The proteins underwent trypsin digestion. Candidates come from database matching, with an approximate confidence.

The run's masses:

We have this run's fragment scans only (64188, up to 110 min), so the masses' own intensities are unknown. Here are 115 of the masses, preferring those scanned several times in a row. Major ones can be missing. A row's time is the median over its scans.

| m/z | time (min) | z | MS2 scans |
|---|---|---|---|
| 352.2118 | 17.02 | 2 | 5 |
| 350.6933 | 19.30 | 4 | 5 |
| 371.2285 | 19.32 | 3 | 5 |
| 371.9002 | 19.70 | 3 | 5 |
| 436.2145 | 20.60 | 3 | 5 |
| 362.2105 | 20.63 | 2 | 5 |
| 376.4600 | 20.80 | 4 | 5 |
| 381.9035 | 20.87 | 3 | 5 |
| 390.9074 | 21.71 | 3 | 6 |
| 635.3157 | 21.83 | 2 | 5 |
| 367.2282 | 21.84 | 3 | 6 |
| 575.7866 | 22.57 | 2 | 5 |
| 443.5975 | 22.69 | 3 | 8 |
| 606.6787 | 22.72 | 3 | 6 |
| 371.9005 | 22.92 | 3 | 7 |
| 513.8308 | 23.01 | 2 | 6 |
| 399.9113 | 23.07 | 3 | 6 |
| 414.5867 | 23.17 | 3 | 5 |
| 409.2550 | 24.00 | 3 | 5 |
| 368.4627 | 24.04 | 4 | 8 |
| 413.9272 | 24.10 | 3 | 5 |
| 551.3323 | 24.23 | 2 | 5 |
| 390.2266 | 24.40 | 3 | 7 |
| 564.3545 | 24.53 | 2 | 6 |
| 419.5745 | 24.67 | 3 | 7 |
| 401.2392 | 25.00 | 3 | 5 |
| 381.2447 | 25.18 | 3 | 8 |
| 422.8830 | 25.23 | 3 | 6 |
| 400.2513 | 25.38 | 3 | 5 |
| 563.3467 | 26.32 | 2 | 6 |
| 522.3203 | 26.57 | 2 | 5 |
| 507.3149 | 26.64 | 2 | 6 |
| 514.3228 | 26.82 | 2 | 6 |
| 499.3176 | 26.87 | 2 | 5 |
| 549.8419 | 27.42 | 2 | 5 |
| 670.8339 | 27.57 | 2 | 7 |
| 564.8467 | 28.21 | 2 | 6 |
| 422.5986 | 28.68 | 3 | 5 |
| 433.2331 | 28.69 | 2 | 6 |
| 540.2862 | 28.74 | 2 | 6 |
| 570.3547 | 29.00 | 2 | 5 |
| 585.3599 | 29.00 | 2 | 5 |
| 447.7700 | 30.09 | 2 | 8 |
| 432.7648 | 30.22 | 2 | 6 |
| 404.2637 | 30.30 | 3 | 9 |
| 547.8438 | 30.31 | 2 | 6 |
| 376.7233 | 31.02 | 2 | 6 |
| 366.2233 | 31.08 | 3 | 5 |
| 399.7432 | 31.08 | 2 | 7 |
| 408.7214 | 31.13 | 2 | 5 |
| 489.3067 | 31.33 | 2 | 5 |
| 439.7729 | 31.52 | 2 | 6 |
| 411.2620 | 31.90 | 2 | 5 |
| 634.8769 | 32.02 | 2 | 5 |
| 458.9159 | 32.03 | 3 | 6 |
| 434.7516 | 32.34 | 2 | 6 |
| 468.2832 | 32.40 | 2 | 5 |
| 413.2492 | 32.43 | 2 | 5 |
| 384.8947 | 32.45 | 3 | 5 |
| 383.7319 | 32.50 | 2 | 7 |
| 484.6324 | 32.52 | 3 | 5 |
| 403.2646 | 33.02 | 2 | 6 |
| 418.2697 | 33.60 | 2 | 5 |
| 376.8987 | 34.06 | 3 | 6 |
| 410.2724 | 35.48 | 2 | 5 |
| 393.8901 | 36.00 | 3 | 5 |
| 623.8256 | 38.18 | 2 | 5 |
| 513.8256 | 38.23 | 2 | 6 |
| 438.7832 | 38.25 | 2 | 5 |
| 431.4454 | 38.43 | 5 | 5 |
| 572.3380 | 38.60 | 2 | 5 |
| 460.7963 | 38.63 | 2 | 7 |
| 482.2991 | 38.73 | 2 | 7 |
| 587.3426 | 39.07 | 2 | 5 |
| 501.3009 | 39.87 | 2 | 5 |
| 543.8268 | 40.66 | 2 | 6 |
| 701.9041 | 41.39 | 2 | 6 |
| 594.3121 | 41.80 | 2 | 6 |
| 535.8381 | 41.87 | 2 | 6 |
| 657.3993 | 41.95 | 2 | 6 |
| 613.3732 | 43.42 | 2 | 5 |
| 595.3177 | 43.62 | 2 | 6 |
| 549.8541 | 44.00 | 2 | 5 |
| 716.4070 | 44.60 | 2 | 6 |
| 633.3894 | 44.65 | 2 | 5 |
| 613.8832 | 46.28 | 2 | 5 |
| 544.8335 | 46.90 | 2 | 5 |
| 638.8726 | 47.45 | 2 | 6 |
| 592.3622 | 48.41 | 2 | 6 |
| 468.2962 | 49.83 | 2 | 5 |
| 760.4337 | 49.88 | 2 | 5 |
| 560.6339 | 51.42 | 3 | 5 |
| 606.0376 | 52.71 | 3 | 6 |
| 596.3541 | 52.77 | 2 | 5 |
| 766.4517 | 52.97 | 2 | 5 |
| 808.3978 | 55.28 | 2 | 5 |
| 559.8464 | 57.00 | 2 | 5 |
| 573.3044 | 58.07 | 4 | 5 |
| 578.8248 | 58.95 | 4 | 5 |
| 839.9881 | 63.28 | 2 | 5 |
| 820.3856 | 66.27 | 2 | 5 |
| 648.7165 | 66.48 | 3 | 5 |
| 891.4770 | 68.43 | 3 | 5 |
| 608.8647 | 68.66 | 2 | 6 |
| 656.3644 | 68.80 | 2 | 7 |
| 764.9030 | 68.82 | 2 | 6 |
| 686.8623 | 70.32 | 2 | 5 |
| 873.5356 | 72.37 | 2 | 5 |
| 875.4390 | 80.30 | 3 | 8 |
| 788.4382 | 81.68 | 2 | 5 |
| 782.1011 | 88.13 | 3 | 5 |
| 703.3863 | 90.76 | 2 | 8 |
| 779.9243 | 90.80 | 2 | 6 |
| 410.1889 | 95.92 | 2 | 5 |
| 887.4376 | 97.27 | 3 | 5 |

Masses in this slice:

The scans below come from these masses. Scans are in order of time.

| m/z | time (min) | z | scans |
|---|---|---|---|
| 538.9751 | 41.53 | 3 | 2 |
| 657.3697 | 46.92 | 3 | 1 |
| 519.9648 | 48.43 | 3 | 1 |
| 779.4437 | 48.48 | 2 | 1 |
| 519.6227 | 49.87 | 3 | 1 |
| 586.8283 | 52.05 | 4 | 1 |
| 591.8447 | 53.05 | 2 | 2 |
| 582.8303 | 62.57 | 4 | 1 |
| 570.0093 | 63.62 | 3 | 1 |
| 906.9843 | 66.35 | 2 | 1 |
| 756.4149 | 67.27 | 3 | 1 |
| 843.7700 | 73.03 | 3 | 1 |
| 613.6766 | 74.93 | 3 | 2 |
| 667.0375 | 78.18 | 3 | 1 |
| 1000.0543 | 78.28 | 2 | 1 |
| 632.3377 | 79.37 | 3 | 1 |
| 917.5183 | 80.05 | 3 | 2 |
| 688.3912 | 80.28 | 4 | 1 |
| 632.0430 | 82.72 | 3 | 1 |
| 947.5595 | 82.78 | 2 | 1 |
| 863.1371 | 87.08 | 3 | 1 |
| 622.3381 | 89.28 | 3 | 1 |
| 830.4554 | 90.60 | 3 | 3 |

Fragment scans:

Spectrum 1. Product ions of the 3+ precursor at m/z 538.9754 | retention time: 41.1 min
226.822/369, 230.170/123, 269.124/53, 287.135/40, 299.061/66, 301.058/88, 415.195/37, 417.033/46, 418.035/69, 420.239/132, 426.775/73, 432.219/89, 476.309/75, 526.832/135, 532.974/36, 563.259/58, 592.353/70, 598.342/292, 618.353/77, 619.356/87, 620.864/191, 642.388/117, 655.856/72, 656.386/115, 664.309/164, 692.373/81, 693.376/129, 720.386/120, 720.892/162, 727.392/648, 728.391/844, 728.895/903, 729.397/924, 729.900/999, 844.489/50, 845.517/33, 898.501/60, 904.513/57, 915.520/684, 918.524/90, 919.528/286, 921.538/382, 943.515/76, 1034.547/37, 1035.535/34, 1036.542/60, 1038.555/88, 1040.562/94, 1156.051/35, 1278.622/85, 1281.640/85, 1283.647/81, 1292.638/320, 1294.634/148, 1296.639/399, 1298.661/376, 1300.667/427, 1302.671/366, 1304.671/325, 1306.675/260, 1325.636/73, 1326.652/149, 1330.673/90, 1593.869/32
Match: (tmtpro)-DK(tmtpro)VTMGAER
P(correct): 90%
Next best: none
Peak annotations: 598.342 [y8^2] | 620.864 [b6^2] | 664.309 [y6] | 526.832 [b4^2] | 420.239 [b1] | 656.386 [b7^2] | 432.219 [y4] | 476.309 [b3^2] | 426.775 [b2^2] | 592.353 [b5^2] | 563.259 [y5] | 287.135 [y2-NH3] | 415.195 [y4-NH3] | 532.974 [p-H2O^3]

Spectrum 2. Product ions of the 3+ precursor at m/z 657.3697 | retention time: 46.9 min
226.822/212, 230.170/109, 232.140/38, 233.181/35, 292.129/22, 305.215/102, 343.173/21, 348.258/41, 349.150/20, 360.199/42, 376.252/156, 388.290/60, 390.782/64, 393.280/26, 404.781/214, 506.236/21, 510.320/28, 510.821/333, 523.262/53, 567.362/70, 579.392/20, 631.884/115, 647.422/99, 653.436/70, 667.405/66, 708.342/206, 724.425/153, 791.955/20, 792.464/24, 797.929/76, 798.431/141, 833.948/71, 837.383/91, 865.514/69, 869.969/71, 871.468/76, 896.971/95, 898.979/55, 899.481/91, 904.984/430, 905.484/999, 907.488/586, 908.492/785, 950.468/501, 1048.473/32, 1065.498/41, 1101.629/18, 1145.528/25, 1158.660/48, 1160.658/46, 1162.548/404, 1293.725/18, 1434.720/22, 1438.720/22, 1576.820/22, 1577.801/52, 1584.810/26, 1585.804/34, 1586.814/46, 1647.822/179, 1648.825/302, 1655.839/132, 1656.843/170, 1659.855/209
Match: (tmtpro)-AK(tmtpro)PDIEANYQGR
P(correct): 99%
Next best: none
Peak annotations: 950.468 [y8] | 1162.548 [y10] | 510.821 [b4^2] | 404.781 [b2^2] | 708.342 [y6] | 376.252 [b1] | 724.425 [b8^2] | 798.431 [y11^2 13C] | 631.884 [b6^2] | 305.215 [tag ion] | 837.383 [y7] | 797.929 [y11^2] | 567.362 [b5^2] | 667.405 [b7^2] | 523.262 [y4] | 360.199 [y3] | 348.258 [a1] | 1065.498 [y9] | 232.140 [y2] | 1048.473 [y9-NH3] | 1145.528 [y10-NH3] | 506.236 [y4-NH3] | 343.173 [y3-NH3] | 349.150 [int ANY]

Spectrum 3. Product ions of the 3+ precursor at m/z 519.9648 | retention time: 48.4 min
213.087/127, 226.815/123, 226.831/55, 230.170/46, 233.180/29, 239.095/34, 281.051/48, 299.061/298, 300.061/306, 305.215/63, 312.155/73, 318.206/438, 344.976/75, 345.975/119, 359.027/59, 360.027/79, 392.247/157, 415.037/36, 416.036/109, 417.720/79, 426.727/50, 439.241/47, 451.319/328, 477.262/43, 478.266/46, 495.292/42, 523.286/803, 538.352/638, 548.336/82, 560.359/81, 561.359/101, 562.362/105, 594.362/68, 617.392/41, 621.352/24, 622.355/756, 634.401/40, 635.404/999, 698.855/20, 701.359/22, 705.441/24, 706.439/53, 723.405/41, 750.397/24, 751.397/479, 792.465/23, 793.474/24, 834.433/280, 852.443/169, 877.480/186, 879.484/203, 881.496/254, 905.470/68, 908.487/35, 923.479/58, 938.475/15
Match: (tmtpro)-SMVETAPSK(tmtpro)
P(correct): 99%
Next best: none
Peak annotations: 635.404 [y3] | 523.286 [b2] | 622.355 [b3] | 538.352 [y2] | 751.397 [b4] | 318.206 [y3^2] | 451.319 [y1] | 834.433 [b5-H2O] | 852.443 [b5] | 392.247 [b1] | 594.362 [a3] | 905.470 [b6-H2O] | 305.215 [tag ion] | 923.479 [b6] | 706.439 [y4] | 495.292 [a2] | 723.405 [a4] | 617.392 [y3-H2O]

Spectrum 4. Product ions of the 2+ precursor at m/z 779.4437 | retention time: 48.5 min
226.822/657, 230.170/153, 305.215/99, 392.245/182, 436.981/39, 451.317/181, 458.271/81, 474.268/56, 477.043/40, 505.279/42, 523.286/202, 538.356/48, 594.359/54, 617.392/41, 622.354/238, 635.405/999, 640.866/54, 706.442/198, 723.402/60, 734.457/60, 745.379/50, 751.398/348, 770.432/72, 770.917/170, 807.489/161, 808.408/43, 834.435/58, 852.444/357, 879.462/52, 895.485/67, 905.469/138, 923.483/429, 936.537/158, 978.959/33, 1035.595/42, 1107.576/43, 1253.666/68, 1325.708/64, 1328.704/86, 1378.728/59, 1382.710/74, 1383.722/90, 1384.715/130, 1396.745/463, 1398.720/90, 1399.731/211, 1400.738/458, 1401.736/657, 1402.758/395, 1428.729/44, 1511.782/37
The same neutral mass as scan 3, in a different charge state and at about the same time. Recurring here: that scan's b3, b4, b5, b6, y1, y2, y3 and y4.
Match: (tmtpro)-SMVETAPSK(tmtpro)
P(correct): 99%
Next best: none
Peak annotations: 635.405 [y3] | 923.483 [b6] | 852.444 [b5] | 751.398 [b4] | 622.354 [b3] | 523.286 [b2] | 706.442 [y4] | 392.245 [b1] | 451.317 [y1] | 807.489 [y5] | 936.537 [y6] | 905.469 [b6-H2O] | 305.215 [tag ion] | 770.432 [p-H2O^2] | 895.485 [a6] | 723.402 [a4] | 834.435 [b5-H2O] | 594.359 [a3] | 538.356 [y2] | 1107.576 [b8] | 505.279 [b2-H2O] | 1035.595 [y7] | 617.392 [y3-H2O]

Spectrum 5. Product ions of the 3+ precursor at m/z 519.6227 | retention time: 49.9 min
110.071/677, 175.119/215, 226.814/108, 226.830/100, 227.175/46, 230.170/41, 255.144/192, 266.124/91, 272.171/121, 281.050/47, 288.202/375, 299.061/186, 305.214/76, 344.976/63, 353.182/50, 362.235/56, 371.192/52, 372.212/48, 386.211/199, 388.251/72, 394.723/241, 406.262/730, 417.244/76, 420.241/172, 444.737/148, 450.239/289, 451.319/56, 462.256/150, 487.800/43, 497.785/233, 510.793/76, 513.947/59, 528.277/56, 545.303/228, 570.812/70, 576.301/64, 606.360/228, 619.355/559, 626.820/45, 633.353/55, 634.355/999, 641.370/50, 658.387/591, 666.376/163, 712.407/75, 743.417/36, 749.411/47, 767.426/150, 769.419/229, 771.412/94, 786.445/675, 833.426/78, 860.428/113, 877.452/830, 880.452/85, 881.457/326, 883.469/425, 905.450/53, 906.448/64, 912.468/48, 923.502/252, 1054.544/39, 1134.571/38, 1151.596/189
Match: (tmtpro)-TPMHQLQEIR
P(correct): 99%
Next best: none
Peak annotations: 634.355 [b3] | 406.262 [b1] | 110.071 [immonium H] | 786.445 [y6] | 658.387 [y5] | 288.202 [y2] | 881.457 [b5-H2O] | 450.239 [b5^2] | 923.502 [y7] | 769.419 [y6-NH3] | 545.303 [y4] | 606.360 [a3] | 175.119 [y1] | 386.211 [b4^2] | 1151.596 [y9] | 462.256 [y7^2] | 771.412 [b4] | 266.124 [int HQ] | 305.214 [tag ion] | 417.244 [y3] | 570.812 [b7^2] | 576.301 [y9^2] | 513.947 [p-NH3^3] | 528.277 [y4-NH3] | 371.192 [int LQE] | 353.182 [int LQE-H2O] | 626.820 [b8-NH3^2] | 1054.544 [y8] | 1134.571 [y9-NH3] | 743.417 [a4]

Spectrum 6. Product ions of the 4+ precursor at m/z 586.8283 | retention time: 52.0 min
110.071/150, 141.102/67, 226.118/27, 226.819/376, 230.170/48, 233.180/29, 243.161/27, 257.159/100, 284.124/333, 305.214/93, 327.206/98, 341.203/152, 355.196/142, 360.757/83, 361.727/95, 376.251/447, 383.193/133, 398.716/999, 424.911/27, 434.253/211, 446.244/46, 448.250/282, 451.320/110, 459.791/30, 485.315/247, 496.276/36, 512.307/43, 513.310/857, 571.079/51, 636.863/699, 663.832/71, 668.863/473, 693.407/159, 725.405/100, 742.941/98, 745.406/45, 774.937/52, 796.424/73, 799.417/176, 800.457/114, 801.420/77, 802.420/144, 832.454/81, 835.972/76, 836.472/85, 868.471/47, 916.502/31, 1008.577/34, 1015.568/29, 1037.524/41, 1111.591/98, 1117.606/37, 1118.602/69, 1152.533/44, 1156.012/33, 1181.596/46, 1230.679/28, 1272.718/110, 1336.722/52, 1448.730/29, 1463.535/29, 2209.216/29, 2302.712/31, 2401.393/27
Match: (tmtpro)-AHPADVLPQEM(ox)DK(tmtpro)LR
P(correct): 99%
Next best: none
Peak annotations: 398.716 [b5^2] | 513.310 [b2] | 636.863 [y8-CH4SO^2] | 668.863 [y8^2] | 376.251 [b1] | 284.124 [int PAD] | 448.250 [b6^2] | 485.315 [a2] | 693.407 [y9-CH4SO^2] | 341.203 [b4^2] | 110.071 [immonium H] | 383.193 [int PADV] | 800.457 [y11-CH4SO^2] | 1272.718 [y8-CH4SO] | 725.405 [y9^2] | 257.159 [b2^2] | 742.941 [y10-CH4SO^2] | 305.214 [tag ion] | 360.757 [y3^2] | 832.454 [y11^2] | 796.424 [b5] | 774.937 [y10^2] | 1336.722 [y8] | 446.244 [y8^3] | 496.276 [int PADVL] | 1008.577 [b7] | 916.502 [y13^2] | 226.118 [int PQ]

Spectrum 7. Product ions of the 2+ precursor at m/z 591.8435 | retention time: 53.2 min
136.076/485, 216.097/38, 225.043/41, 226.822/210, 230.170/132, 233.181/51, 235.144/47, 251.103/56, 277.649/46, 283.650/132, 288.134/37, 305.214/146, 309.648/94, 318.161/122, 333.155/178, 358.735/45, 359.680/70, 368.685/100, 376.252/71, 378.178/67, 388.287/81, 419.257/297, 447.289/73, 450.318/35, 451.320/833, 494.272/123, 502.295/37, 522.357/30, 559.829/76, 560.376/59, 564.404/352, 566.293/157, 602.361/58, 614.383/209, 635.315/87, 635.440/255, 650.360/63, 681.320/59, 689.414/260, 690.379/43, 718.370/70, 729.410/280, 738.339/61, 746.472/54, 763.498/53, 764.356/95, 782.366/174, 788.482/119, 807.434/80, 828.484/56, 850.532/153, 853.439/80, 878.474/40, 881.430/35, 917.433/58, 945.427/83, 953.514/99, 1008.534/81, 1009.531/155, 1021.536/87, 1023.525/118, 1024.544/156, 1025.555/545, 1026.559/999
Match: (tmtpro)-AALEVYGR
P(correct): 90%
Next best: none
Peak annotations: 136.076 [immonium Y] | 689.414 [b4] | 305.214 [tag ion] | 494.272 [y4] | 788.482 [b5] | 807.434 [y7] | 447.289 [b2] | 376.252 [b1] | 378.178 [y3-NH3] | 560.376 [b3]

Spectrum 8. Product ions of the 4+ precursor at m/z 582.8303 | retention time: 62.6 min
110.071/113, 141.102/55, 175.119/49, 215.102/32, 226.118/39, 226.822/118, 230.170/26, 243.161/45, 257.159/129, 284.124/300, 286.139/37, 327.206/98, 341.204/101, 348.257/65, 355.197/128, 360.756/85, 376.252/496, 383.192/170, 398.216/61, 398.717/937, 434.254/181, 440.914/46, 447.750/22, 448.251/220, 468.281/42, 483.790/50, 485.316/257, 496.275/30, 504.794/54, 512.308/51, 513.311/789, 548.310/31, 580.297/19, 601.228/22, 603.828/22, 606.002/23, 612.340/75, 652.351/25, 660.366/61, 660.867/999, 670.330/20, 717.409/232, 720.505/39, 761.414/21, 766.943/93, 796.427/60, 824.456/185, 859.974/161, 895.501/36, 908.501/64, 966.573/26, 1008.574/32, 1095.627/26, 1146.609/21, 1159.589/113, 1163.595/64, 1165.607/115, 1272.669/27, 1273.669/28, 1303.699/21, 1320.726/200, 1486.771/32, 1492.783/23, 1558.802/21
Against scan 6, the neutral mass is about 15.99 Da lighter. Shared peaks include that scan's b2, b2^2, b4^2, b5, b5^2, b6^2, b7 and y3^2. Moved by the same mass, divided by the ion's charge: scan 6's y8 to 1320.726, y8^2 to 660.867, y8^3 to 440.914, y9^2 to 717.409, y10^2 to 766.943.
Match: (tmtpro)-AHPADVLPQEMDK(tmtpro)LR
P(correct): 99%
Next best: none
Peak annotations: 660.867 [y8^2] | 398.717 [b5^2] | 513.311 [b2] | 376.252 [b1] | 284.124 [int PAD] | 485.316 [a2] | 717.409 [y9^2] | 448.251 [b6^2] | 1320.726 [y8] | 824.456 [y11^2] | 383.192 [int PADV] | 859.974 [y12^2] | 257.159 [b2^2] | 110.071 [immonium H] | 341.204 [b4^2] | 766.943 [y10^2] | 360.756 [y3^2] | 612.340 [y7^2] | 348.257 [a1] | 908.501 [y13^2] | 796.427 [b5] | 504.794 [b7^2] | 483.790 [y5^2] | 175.119 [y1] | 440.914 [y8^3] | 226.118 [int PQ] | 720.505 [y3] | 286.139 [int ADV] | 895.501 [b6] | 1008.574 [b7] | 215.102 [int DV] | 548.310 [y6^2] | 496.275 [int PADVL] | 966.573 [y5] | 652.351 [y8-NH3^2] | 606.002 [y13^3] | 601.228 [int PQEMD] | 603.828 [y7-NH3^2] | 1303.699 [y8-NH3]

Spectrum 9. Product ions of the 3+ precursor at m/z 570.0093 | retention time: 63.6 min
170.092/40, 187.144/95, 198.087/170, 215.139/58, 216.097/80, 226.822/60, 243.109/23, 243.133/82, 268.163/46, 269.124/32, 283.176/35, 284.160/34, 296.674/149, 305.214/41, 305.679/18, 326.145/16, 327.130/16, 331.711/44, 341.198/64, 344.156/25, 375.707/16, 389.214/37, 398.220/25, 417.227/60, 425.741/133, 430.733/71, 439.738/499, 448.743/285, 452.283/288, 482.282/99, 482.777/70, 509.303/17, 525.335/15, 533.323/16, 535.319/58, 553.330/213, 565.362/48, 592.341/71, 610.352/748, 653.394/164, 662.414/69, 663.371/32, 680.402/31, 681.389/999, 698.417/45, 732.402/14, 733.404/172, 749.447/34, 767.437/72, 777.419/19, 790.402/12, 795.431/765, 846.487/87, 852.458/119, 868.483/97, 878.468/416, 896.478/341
Match: (tmtpro)-VEAEIISPNK(tmtpro)
P(correct): 90%
Next best: none
Peak annotations: 733.404 [b4] | 846.487 [b5] | 662.414 [y3] | 565.362 [y2] | 331.711 [y3^2] | 305.214 [tag ion] | 749.447 [y4] | 533.323 [b2]

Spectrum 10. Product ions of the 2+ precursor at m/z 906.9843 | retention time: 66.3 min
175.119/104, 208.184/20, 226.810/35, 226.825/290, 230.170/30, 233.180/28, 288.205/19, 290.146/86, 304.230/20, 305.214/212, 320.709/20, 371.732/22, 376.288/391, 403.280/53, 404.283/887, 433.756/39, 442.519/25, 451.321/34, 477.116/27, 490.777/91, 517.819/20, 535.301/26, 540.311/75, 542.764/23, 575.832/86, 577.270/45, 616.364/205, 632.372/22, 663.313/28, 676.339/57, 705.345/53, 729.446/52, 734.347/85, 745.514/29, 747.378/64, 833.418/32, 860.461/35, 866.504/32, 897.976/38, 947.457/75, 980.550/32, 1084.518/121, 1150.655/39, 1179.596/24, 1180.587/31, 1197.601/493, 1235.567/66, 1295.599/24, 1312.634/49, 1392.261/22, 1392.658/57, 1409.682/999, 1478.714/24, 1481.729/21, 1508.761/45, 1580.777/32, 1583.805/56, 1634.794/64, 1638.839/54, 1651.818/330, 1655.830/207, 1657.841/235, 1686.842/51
Match: (tmtpro)-VPDIHNVALMEDR
P(correct): 99%
Next best: none
Peak annotations: 1409.682 [y12] | 404.283 [b1] | 1197.601 [y10] | 376.288 [a1] | 305.214 [tag ion] | 616.364 [b3] | 1084.518 [y9] | 175.119 [y1] | 490.777 [b6^2] | 575.832 [b8^2] | 290.146 [y2] | 734.347 [y6] | 947.457 [y8] | 540.311 [b7^2] | 676.339 [int PDIHNV] | 1392.658 [y12-NH3] | 1638.839 [b12] | 705.345 [y12^2] | 729.446 [b4] | 1312.634 [y11] | 577.270 [int PDIHN] | 1150.655 [b8] | 897.976 [p-H2O^2] | 980.550 [b6] | 833.418 [y7] | 866.504 [b5] | 1180.587 [y10-NH3] | 663.313 [y5] | 1295.599 [y11-NH3] | 1179.596 [y10-H2O] | 542.764 [y9^2] | 632.372 [b9^2]

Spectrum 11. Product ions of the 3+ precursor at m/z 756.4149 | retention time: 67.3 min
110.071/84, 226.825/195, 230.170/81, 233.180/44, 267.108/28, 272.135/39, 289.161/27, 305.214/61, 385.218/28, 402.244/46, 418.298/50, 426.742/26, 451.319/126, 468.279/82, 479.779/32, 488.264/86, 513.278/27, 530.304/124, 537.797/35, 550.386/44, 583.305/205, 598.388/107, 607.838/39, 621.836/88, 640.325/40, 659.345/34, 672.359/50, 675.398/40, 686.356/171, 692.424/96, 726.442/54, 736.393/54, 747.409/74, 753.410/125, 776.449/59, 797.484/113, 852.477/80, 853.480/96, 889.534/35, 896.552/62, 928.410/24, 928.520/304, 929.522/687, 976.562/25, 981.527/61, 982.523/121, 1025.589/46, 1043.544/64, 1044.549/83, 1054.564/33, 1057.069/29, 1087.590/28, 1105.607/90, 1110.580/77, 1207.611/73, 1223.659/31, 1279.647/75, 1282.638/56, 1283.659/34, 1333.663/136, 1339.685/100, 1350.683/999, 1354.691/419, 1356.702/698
Match: (tmtpro)-LAGETLSEHEVAQFK(tmtpro)
P(correct): 90%
Next best: none
Peak annotations: 686.356 [b10^2] | 451.319 [y1] | 797.484 [y4] | 598.388 [y2] | 1105.607 [b8] | 621.836 [b9^2] | 110.071 [immonium H] | 896.552 [y5] | 305.214 [tag ion] | 776.449 [b5] | 726.442 [y3] | 418.298 [b1] | 1025.589 [y6] | 675.398 [b4] | 889.534 [b6] | 1087.590 [b8-H2O] | 976.562 [b7]

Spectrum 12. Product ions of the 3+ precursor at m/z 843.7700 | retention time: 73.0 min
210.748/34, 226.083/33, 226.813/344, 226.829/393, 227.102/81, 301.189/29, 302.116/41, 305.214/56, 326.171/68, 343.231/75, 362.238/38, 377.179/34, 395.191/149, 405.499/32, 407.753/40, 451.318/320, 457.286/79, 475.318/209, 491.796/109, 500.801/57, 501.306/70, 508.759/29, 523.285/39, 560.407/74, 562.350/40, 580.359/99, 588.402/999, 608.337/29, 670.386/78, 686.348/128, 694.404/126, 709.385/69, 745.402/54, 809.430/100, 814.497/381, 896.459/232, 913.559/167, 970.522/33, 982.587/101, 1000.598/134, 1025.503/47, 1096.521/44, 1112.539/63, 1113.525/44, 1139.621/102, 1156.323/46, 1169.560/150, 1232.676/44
Match: (tmtpro)-GLLPEVSMTQGSESDNEK(tmtpro)
P(correct): 99%
Next best: none
Peak annotations: 588.402 [b3] | 814.497 [b5] | 451.318 [y1] | 896.459 [y5] | 475.318 [b2] | 913.559 [b6] | 1169.560 [y8] | 1000.598 [b7] | 694.404 [y3] | 982.587 [b7-H2O] | 809.430 [y4] | 580.359 [y2] | 227.102 [int PE] | 560.407 [a3] | 326.171 [int PEV] | 1112.539 [y7] | 305.214 [tag ion] | 1025.503 [y6] | 1232.676 [b9] | 562.350 [y2-H2O] | 362.238 [b1]

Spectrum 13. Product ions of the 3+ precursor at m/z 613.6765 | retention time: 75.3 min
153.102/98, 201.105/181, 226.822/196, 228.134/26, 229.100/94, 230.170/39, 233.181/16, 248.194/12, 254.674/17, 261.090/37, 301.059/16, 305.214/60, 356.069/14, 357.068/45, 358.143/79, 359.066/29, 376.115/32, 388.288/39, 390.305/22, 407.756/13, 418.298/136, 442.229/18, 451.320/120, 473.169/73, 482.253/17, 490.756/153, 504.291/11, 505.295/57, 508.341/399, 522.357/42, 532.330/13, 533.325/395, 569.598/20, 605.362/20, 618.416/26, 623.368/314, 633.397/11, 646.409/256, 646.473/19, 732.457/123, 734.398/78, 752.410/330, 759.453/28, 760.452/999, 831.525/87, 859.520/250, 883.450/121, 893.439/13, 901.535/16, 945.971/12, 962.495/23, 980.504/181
Match: (tmtpro)-LDLNVPMEDGK(tmtpro)
P(correct): 99%
Next best: none
Peak annotations: 760.452 [b4] | 508.341 [y2] | 533.325 [b2] | 752.410 [y4] | 623.368 [y3] | 646.409 [b3] | 859.520 [b5] | 980.504 [y6] | 201.105 [int PM-CO] | 490.756 [y6^2] | 418.298 [b1] | 732.457 [a4] | 883.450 [y5] | 451.320 [y1] | 229.100 [int PM] | 831.525 [a5] | 358.143 [int PME] | 734.398 [y4-H2O] | 473.169 [int PMED] | 305.214 [tag ion] | 261.090 [int ME] | 376.115 [int MED] | 618.416 [a3] | 228.134 [int LN] | 962.495 [y6-H2O] | 390.305 [a1] | 605.362 [y3-H2O] | 442.229 [y5^2] | 254.674 [y2^2]

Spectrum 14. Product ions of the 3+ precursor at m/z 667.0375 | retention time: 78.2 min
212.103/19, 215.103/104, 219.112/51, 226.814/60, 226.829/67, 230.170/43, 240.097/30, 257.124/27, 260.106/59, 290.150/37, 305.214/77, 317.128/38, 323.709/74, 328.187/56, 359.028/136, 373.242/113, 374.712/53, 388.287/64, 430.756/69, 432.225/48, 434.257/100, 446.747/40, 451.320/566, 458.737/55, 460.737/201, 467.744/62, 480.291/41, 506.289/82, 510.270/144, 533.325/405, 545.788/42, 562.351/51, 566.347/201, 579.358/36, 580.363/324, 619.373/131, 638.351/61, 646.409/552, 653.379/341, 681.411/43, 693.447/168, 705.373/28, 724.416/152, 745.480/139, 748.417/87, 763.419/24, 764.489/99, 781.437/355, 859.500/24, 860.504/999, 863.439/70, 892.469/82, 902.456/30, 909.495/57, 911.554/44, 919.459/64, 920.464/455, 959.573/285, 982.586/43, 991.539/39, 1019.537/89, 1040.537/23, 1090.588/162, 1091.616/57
Match: (tmtpro)-EVIVDVMQGASDK(tmtpro)
P(correct): 99%
Next best: none
Peak annotations: 860.504 [b5] | 451.320 [y1] | 646.409 [b3] | 533.325 [b2] | 781.437 [y5] | 653.379 [y3] | 959.573 [b6] | 566.347 [y2] | 724.416 [y4] | 745.480 [b4] | 215.103 [int VD] | 434.257 [b1] | 892.469 [y6-NH3] | 305.214 [tag ion] | 260.106 [int MQ] | 909.495 [y6] | 328.187 [int IVD] | 317.128 [int MQG] | 257.124 [int QGA] | 1040.537 [y7]
Likely also present: (tmtpro)-SNLEDGVAFAIEK(tmtpro) (3+), giving 506.289 [b2] | 580.363 [y2] | 619.373 [b3] | 693.447 [y3] | 748.417 [b4] | 764.489 [y4] | 863.439 [b5] | 911.554 [y5] | 920.464 [b6] | 982.586 [y6] | 1019.537 [b7]

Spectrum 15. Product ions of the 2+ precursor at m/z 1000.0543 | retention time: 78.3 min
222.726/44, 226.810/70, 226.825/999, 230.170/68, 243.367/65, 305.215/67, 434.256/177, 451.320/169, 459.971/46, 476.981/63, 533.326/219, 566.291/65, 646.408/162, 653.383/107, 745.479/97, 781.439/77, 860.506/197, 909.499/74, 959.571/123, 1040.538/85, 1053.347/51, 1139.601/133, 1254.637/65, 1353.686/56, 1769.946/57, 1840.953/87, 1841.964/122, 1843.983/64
The same neutral mass as scan 14, in a different charge state and at about the same time. The peaks in common include scan 14's b4, b5, b6, y1, y3, y5, y6 and y7.
Match: (tmtpro)-EVIVDVMQGASDK(tmtpro)
P(correct): 99%
Next best: none
Peak annotations: 533.326 [b2] | 860.506 [b5] | 434.256 [b1] | 451.320 [y1] | 646.408 [b3] | 1139.601 [y8] | 959.571 [b6] | 653.383 [y3] | 745.479 [b4] | 1040.538 [y7] | 781.439 [y5] | 909.499 [y6] | 305.215 [tag ion] | 1254.637 [y9] | 1353.686 [y10]

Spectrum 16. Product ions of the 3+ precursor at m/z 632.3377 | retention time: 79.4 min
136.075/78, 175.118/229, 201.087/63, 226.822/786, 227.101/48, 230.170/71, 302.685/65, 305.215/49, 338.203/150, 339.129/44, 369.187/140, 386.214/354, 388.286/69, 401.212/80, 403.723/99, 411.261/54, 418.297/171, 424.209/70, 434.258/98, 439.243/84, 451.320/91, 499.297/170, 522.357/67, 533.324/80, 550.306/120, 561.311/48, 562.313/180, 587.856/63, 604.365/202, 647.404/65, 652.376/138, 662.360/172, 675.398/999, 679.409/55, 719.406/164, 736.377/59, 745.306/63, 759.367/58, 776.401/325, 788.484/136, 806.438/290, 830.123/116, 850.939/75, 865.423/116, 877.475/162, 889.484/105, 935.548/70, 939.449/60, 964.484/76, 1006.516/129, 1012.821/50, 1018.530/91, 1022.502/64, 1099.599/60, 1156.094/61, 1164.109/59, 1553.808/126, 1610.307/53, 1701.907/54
Match: (tmtpro)-VEAAMAELNYIPNR
P(correct): 99%
Next best: none
Peak annotations: 675.398 [b4] | 386.214 [y3] | 776.401 [y6] | 806.438 [b5] | 175.118 [y1] | 604.365 [b3] | 662.360 [y5] | 499.297 [y4] | 877.475 [b6] | 369.187 [y3-NH3] | 1006.516 [b7] | 889.484 [y7] | 1018.530 [y8] | 533.324 [b2] | 136.075 [immonium Y] | 647.404 [a4] | 201.087 [int EA] | 305.215 [tag ion]

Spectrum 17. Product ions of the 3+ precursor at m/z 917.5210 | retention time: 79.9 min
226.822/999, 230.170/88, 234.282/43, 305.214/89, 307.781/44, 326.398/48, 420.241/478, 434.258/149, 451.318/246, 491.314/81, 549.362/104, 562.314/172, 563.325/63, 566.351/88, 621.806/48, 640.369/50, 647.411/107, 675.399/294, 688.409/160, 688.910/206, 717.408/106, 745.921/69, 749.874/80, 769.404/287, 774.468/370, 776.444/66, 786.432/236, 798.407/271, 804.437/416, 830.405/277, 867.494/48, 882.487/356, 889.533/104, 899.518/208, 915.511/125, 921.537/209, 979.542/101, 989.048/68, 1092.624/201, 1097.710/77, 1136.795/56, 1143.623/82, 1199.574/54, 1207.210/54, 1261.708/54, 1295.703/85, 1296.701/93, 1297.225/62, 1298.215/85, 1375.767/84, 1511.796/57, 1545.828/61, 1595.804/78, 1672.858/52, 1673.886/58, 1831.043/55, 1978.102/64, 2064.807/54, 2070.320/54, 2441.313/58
Match: (tmtpro)-EQIVFPEIN(deam)YDK(tmtpro)VDK(tmtpro)
P(correct): 98%
Next best: none
Peak annotations: 774.468 [b4] | 675.399 [b3] | 451.318 [y1] | 921.537 [b5] | 688.910 [y6^2 13C] | 562.314 [b2] | 688.409 [y6^2] | 434.258 [b1] | 915.511 [y10^2] | 647.411 [a3] | 549.362 [y4^2] | 305.214 [tag ion] | 566.351 [y2] | 1375.767 [p^2] | 1097.710 [y4] | 745.921 [y7^2] | 989.048 [y11^2]

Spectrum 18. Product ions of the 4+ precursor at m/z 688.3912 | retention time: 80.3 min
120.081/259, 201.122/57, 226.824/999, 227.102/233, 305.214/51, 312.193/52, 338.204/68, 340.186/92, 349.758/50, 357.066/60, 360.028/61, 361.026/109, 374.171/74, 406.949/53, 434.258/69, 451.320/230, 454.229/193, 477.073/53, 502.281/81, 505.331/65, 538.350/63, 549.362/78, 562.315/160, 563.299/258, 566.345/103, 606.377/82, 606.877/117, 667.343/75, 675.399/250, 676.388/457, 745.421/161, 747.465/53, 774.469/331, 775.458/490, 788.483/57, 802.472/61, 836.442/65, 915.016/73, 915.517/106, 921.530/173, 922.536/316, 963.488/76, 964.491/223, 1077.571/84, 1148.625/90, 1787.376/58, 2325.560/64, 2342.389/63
Match: (tmtpro)-EQIVFPEIN(deam)YDK(tmtpro)VDK(tmtpro)
P(correct): 50%
Next best: (tmtpro)-EQ(deam)IVFPEINYDK(tmtpro)VDK(tmtpro) - 20%
Too few site-determining ions to place the modification firmly.
Peak annotations (first sequence): 774.469 [b4] | 120.081 [immonium F] | 675.399 [b3] | 451.320 [y1] | 921.530 [b5] | 562.315 [b2] | 606.877 [y5^2] | 915.517 [y10^2] | 566.345 [y2] | 340.186 [int PEI] | 549.362 [y4^2] | 374.171 [int FPE] | 434.258 [b1] | 305.214 [tag ion]

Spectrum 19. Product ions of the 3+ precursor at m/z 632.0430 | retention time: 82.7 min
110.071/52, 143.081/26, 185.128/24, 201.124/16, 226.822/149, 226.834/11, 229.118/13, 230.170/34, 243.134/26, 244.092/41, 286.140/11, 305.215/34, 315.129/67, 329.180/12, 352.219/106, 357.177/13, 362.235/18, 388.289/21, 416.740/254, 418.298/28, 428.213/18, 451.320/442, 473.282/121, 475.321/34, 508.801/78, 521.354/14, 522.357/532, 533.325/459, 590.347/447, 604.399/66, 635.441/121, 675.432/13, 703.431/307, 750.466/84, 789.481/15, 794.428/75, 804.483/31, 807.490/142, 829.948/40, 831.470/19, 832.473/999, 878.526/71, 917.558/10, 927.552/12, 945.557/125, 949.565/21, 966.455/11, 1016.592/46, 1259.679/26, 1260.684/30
Match: (tmtpro)-GLDIELAAGDLAK(tmtpro)
P(correct): 99%
Next best: none
Peak annotations: 832.473 [b5] | 522.357 [y2] | 590.347 [b3] | 451.320 [y1] | 703.431 [b4] | 807.490 [y5] | 945.557 [b6] | 635.441 [y3] | 750.466 [y4] | 878.526 [y6] | 315.129 [int AAGD] | 1016.592 [b7] | 244.092 [int AGD] | 475.321 [b2] | 305.215 [tag ion] | 804.483 [a5] | 1260.684 [b10 13C] | 243.134 [int IE] | 1259.679 [b10] | 143.081 [int AA] | 185.128 [int LA] | 949.565 [y7] | 362.235 [b1] | 201.124 [int LD-CO] | 789.481 [y5-H2O] | 229.118 [int LD] | 675.432 [a4] | 357.177 [int AGDL] | 927.552 [b6-H2O] | 286.140 [int GDL] | 917.558 [a6]

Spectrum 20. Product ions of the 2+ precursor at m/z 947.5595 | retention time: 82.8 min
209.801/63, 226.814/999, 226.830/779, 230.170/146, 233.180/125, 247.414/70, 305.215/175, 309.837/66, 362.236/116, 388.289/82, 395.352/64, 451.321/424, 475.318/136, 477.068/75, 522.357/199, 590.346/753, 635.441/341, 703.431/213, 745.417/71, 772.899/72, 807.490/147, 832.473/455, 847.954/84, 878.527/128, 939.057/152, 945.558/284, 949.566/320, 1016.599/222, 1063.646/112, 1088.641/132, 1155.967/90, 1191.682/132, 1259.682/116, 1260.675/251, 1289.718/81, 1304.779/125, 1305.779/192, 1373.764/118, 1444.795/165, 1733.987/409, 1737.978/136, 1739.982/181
Same neutral mass as scan 19, in a different charge state and at about the same time. Recurring here: scan 19's b7, b10, y1, y2, y3, y5, y6 and y7.
Match: (tmtpro)-GLDIELAAGDLAK(tmtpro)
P(correct): 99%
Next best: none
Peak annotations: 590.346 [b3] | 832.473 [b5] | 451.321 [y1] | 635.441 [y3] | 949.566 [y7] | 945.558 [b6] | 1016.599 [b7] | 703.431 [b4] | 522.357 [y2] | 1305.779 [y10 13C] | 305.215 [tag ion] | 807.490 [y5] | 475.318 [b2] | 1191.682 [y9] | 878.527 [y6] | 1304.779 [y10] | 362.236 [b1] | 1259.682 [b10]

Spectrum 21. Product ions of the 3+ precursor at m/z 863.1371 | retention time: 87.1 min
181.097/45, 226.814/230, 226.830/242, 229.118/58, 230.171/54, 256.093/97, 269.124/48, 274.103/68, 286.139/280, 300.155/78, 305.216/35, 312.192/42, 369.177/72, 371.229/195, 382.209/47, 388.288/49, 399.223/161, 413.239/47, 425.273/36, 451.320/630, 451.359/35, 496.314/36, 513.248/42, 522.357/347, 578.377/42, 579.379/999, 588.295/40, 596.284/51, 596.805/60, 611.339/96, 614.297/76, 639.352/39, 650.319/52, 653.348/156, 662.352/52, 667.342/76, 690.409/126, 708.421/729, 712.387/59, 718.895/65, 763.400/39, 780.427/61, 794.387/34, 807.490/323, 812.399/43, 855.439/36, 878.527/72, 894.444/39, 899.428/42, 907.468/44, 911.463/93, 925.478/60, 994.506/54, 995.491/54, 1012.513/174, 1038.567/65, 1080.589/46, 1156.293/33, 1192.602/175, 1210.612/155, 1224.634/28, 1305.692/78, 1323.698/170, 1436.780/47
Match: LGDLPGNLMTPTILADSAVEGAK(tmtpro)
P(correct): 99%
Next best: none
Peak annotations: 579.379 [y3] | 708.421 [y4] | 451.320 [y1] | 522.357 [y2] | 807.490 [y5] | 286.139 [b3] | 371.229 [a4] | 1192.602 [b12-H2O] | 1012.513 [b10] | 1323.698 [b13] | 399.223 [b4] | 1210.612 [b12] | 690.409 [y4-H2O] | 256.093 [int ADS-H2O] | 611.339 [int PTILAD] | 911.463 [b9] | 300.155 [int TPT] | 1305.692 [b13-H2O] | 614.297 [int PGNLMT] | 667.342 [b7] | 878.527 [y6] | 274.103 [int ADS] | 780.427 [b8] | 229.118 [int DL] | 994.506 [b10-H2O] | 995.491 [b10-NH3] | 650.319 [b7-NH3] | 269.124 [int PGN] | 382.209 [int LPGN] | 413.239 [int TPTI] | 1436.780 [b14] | 1080.589 [y8] | 312.192 [int PTI] | 513.248 [int PGNLM] | 894.444 [b9-NH3] | 763.400 [b8-NH3] | 425.273 [int PTIL] | 496.314 [int PTILA] | 305.216 [tag ion]

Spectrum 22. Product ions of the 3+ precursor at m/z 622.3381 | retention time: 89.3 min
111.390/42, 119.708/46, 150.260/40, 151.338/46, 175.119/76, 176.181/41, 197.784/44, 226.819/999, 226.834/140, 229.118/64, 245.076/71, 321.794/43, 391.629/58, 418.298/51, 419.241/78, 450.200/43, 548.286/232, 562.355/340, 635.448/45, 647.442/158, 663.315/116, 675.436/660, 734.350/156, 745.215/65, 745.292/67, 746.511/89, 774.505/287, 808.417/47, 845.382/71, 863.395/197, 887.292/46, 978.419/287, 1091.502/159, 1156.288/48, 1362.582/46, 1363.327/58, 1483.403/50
Match: (tmtpro)-LSGLVLDEADEMLR
P(correct): 99%
Next best: none
Peak annotations: 675.436 [b4] | 562.355 [b3] | 774.505 [b5] | 978.419 [y8] | 548.286 [y4] | 863.395 [y7] | 1091.502 [y9] | 647.442 [a4] | 734.350 [y6] | 663.315 [y5] | 746.511 [a5] | 419.241 [y3] | 175.119 [y1] | 245.076 [int DE] | 845.382 [y7-H2O] | 229.118 [int LD] | 418.298 [b1]

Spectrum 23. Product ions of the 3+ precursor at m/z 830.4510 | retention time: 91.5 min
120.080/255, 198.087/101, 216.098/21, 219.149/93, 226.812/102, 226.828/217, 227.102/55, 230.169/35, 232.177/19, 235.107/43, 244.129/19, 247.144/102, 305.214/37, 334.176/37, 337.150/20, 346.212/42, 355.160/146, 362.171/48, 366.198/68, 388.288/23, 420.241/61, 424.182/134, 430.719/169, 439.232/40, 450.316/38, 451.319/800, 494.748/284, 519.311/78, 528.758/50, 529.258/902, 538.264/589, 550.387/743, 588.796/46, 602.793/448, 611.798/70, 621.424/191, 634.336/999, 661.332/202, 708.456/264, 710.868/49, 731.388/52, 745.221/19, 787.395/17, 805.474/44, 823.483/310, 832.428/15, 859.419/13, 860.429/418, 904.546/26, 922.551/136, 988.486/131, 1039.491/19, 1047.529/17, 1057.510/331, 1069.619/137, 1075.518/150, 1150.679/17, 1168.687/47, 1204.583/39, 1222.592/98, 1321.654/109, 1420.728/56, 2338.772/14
Match: (tmtpro)-DVDPEQSFVVFVDSAVK(tmtpro)
P(correct): 99%
Next best: none
Peak annotations: 634.336 [b3] | 451.319 [y1] | 550.387 [y2] | 860.429 [b5] | 1057.510 [b7-H2O] | 823.483 [y5] | 708.456 [y4] | 120.080 [immonium F] | 621.424 [y3] | 1075.518 [b7] | 355.160 [int PEQ] | 1069.619 [y7] | 922.551 [y6] | 988.486 [b6] | 1321.654 [b9] | 247.144 [int FV] | 198.087 [int QS-H2O] | 1222.592 [b8] | 219.149 [int FV-CO] | 519.311 [b2] | 420.241 [b1] | 1420.728 [b10] | 227.102 [int PE] | 731.388 [b4] | 362.171 [int FVD] | 1168.687 [y8] | 805.474 [y5-H2O] | 235.107 [int SF] | 346.212 [int FVV] | 1204.583 [b8-H2O] | 305.214 [tag ion] | 334.176 [int SFV] | 904.546 [y6-H2O] | 216.098 [int QS] | 337.150 [int PEQ-H2O] | 1150.679 [y8-H2O] | 1047.529 [a7]

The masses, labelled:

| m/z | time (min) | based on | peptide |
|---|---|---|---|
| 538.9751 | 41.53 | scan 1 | (tmtpro)-DK(tmtpro)VTMGAER |
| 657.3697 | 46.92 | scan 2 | (tmtpro)-AK(tmtpro)PDIEANYQGR |
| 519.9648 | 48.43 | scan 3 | (tmtpro)-SMVETAPSK(tmtpro) |
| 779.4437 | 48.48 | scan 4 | (tmtpro)-SMVETAPSK(tmtpro) |
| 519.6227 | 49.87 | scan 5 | (tmtpro)-TPMHQLQEIR |
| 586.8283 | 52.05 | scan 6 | (tmtpro)-AHPADVLPQEM(ox)DK(tmtpro)LR |
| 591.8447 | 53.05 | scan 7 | (tmtpro)-AALEVYGR |
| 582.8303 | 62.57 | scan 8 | (tmtpro)-AHPADVLPQEMDK(tmtpro)LR |
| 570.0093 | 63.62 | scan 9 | (tmtpro)-VEAEIISPNK(tmtpro) |
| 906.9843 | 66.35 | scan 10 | (tmtpro)-VPDIHNVALMEDR |
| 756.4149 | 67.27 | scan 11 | (tmtpro)-LAGETLSEHEVAQFK(tmtpro) |
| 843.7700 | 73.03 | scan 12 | (tmtpro)-GLLPEVSMTQGSESDNEK(tmtpro) |
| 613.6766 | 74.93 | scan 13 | (tmtpro)-LDLNVPMEDGK(tmtpro) |
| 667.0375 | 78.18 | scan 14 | (tmtpro)-EVIVDVMQGASDK(tmtpro) |
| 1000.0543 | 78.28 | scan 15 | (tmtpro)-EVIVDVMQGASDK(tmtpro) |
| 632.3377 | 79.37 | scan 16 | (tmtpro)-VEAAMAELNYIPNR |
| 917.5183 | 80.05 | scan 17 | (tmtpro)-EQIVFPEIN(deam)YDK(tmtpro)VDK(tmtpro) |
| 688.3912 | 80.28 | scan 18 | (tmtpro)-EQIVFPEIN(deam)YDK(tmtpro)VDK(tmtpro) (only a guess) |
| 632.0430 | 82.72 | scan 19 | (tmtpro)-GLDIELAAGDLAK(tmtpro) |
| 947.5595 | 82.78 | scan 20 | (tmtpro)-GLDIELAAGDLAK(tmtpro) |
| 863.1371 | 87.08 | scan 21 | LGDLPGNLMTPTILADSAVEGAK(tmtpro) |
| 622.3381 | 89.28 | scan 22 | (tmtpro)-LSGLVLDEADEMLR |
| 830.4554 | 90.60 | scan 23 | (tmtpro)-DVDPEQSFVVFVDSAVK(tmtpro) |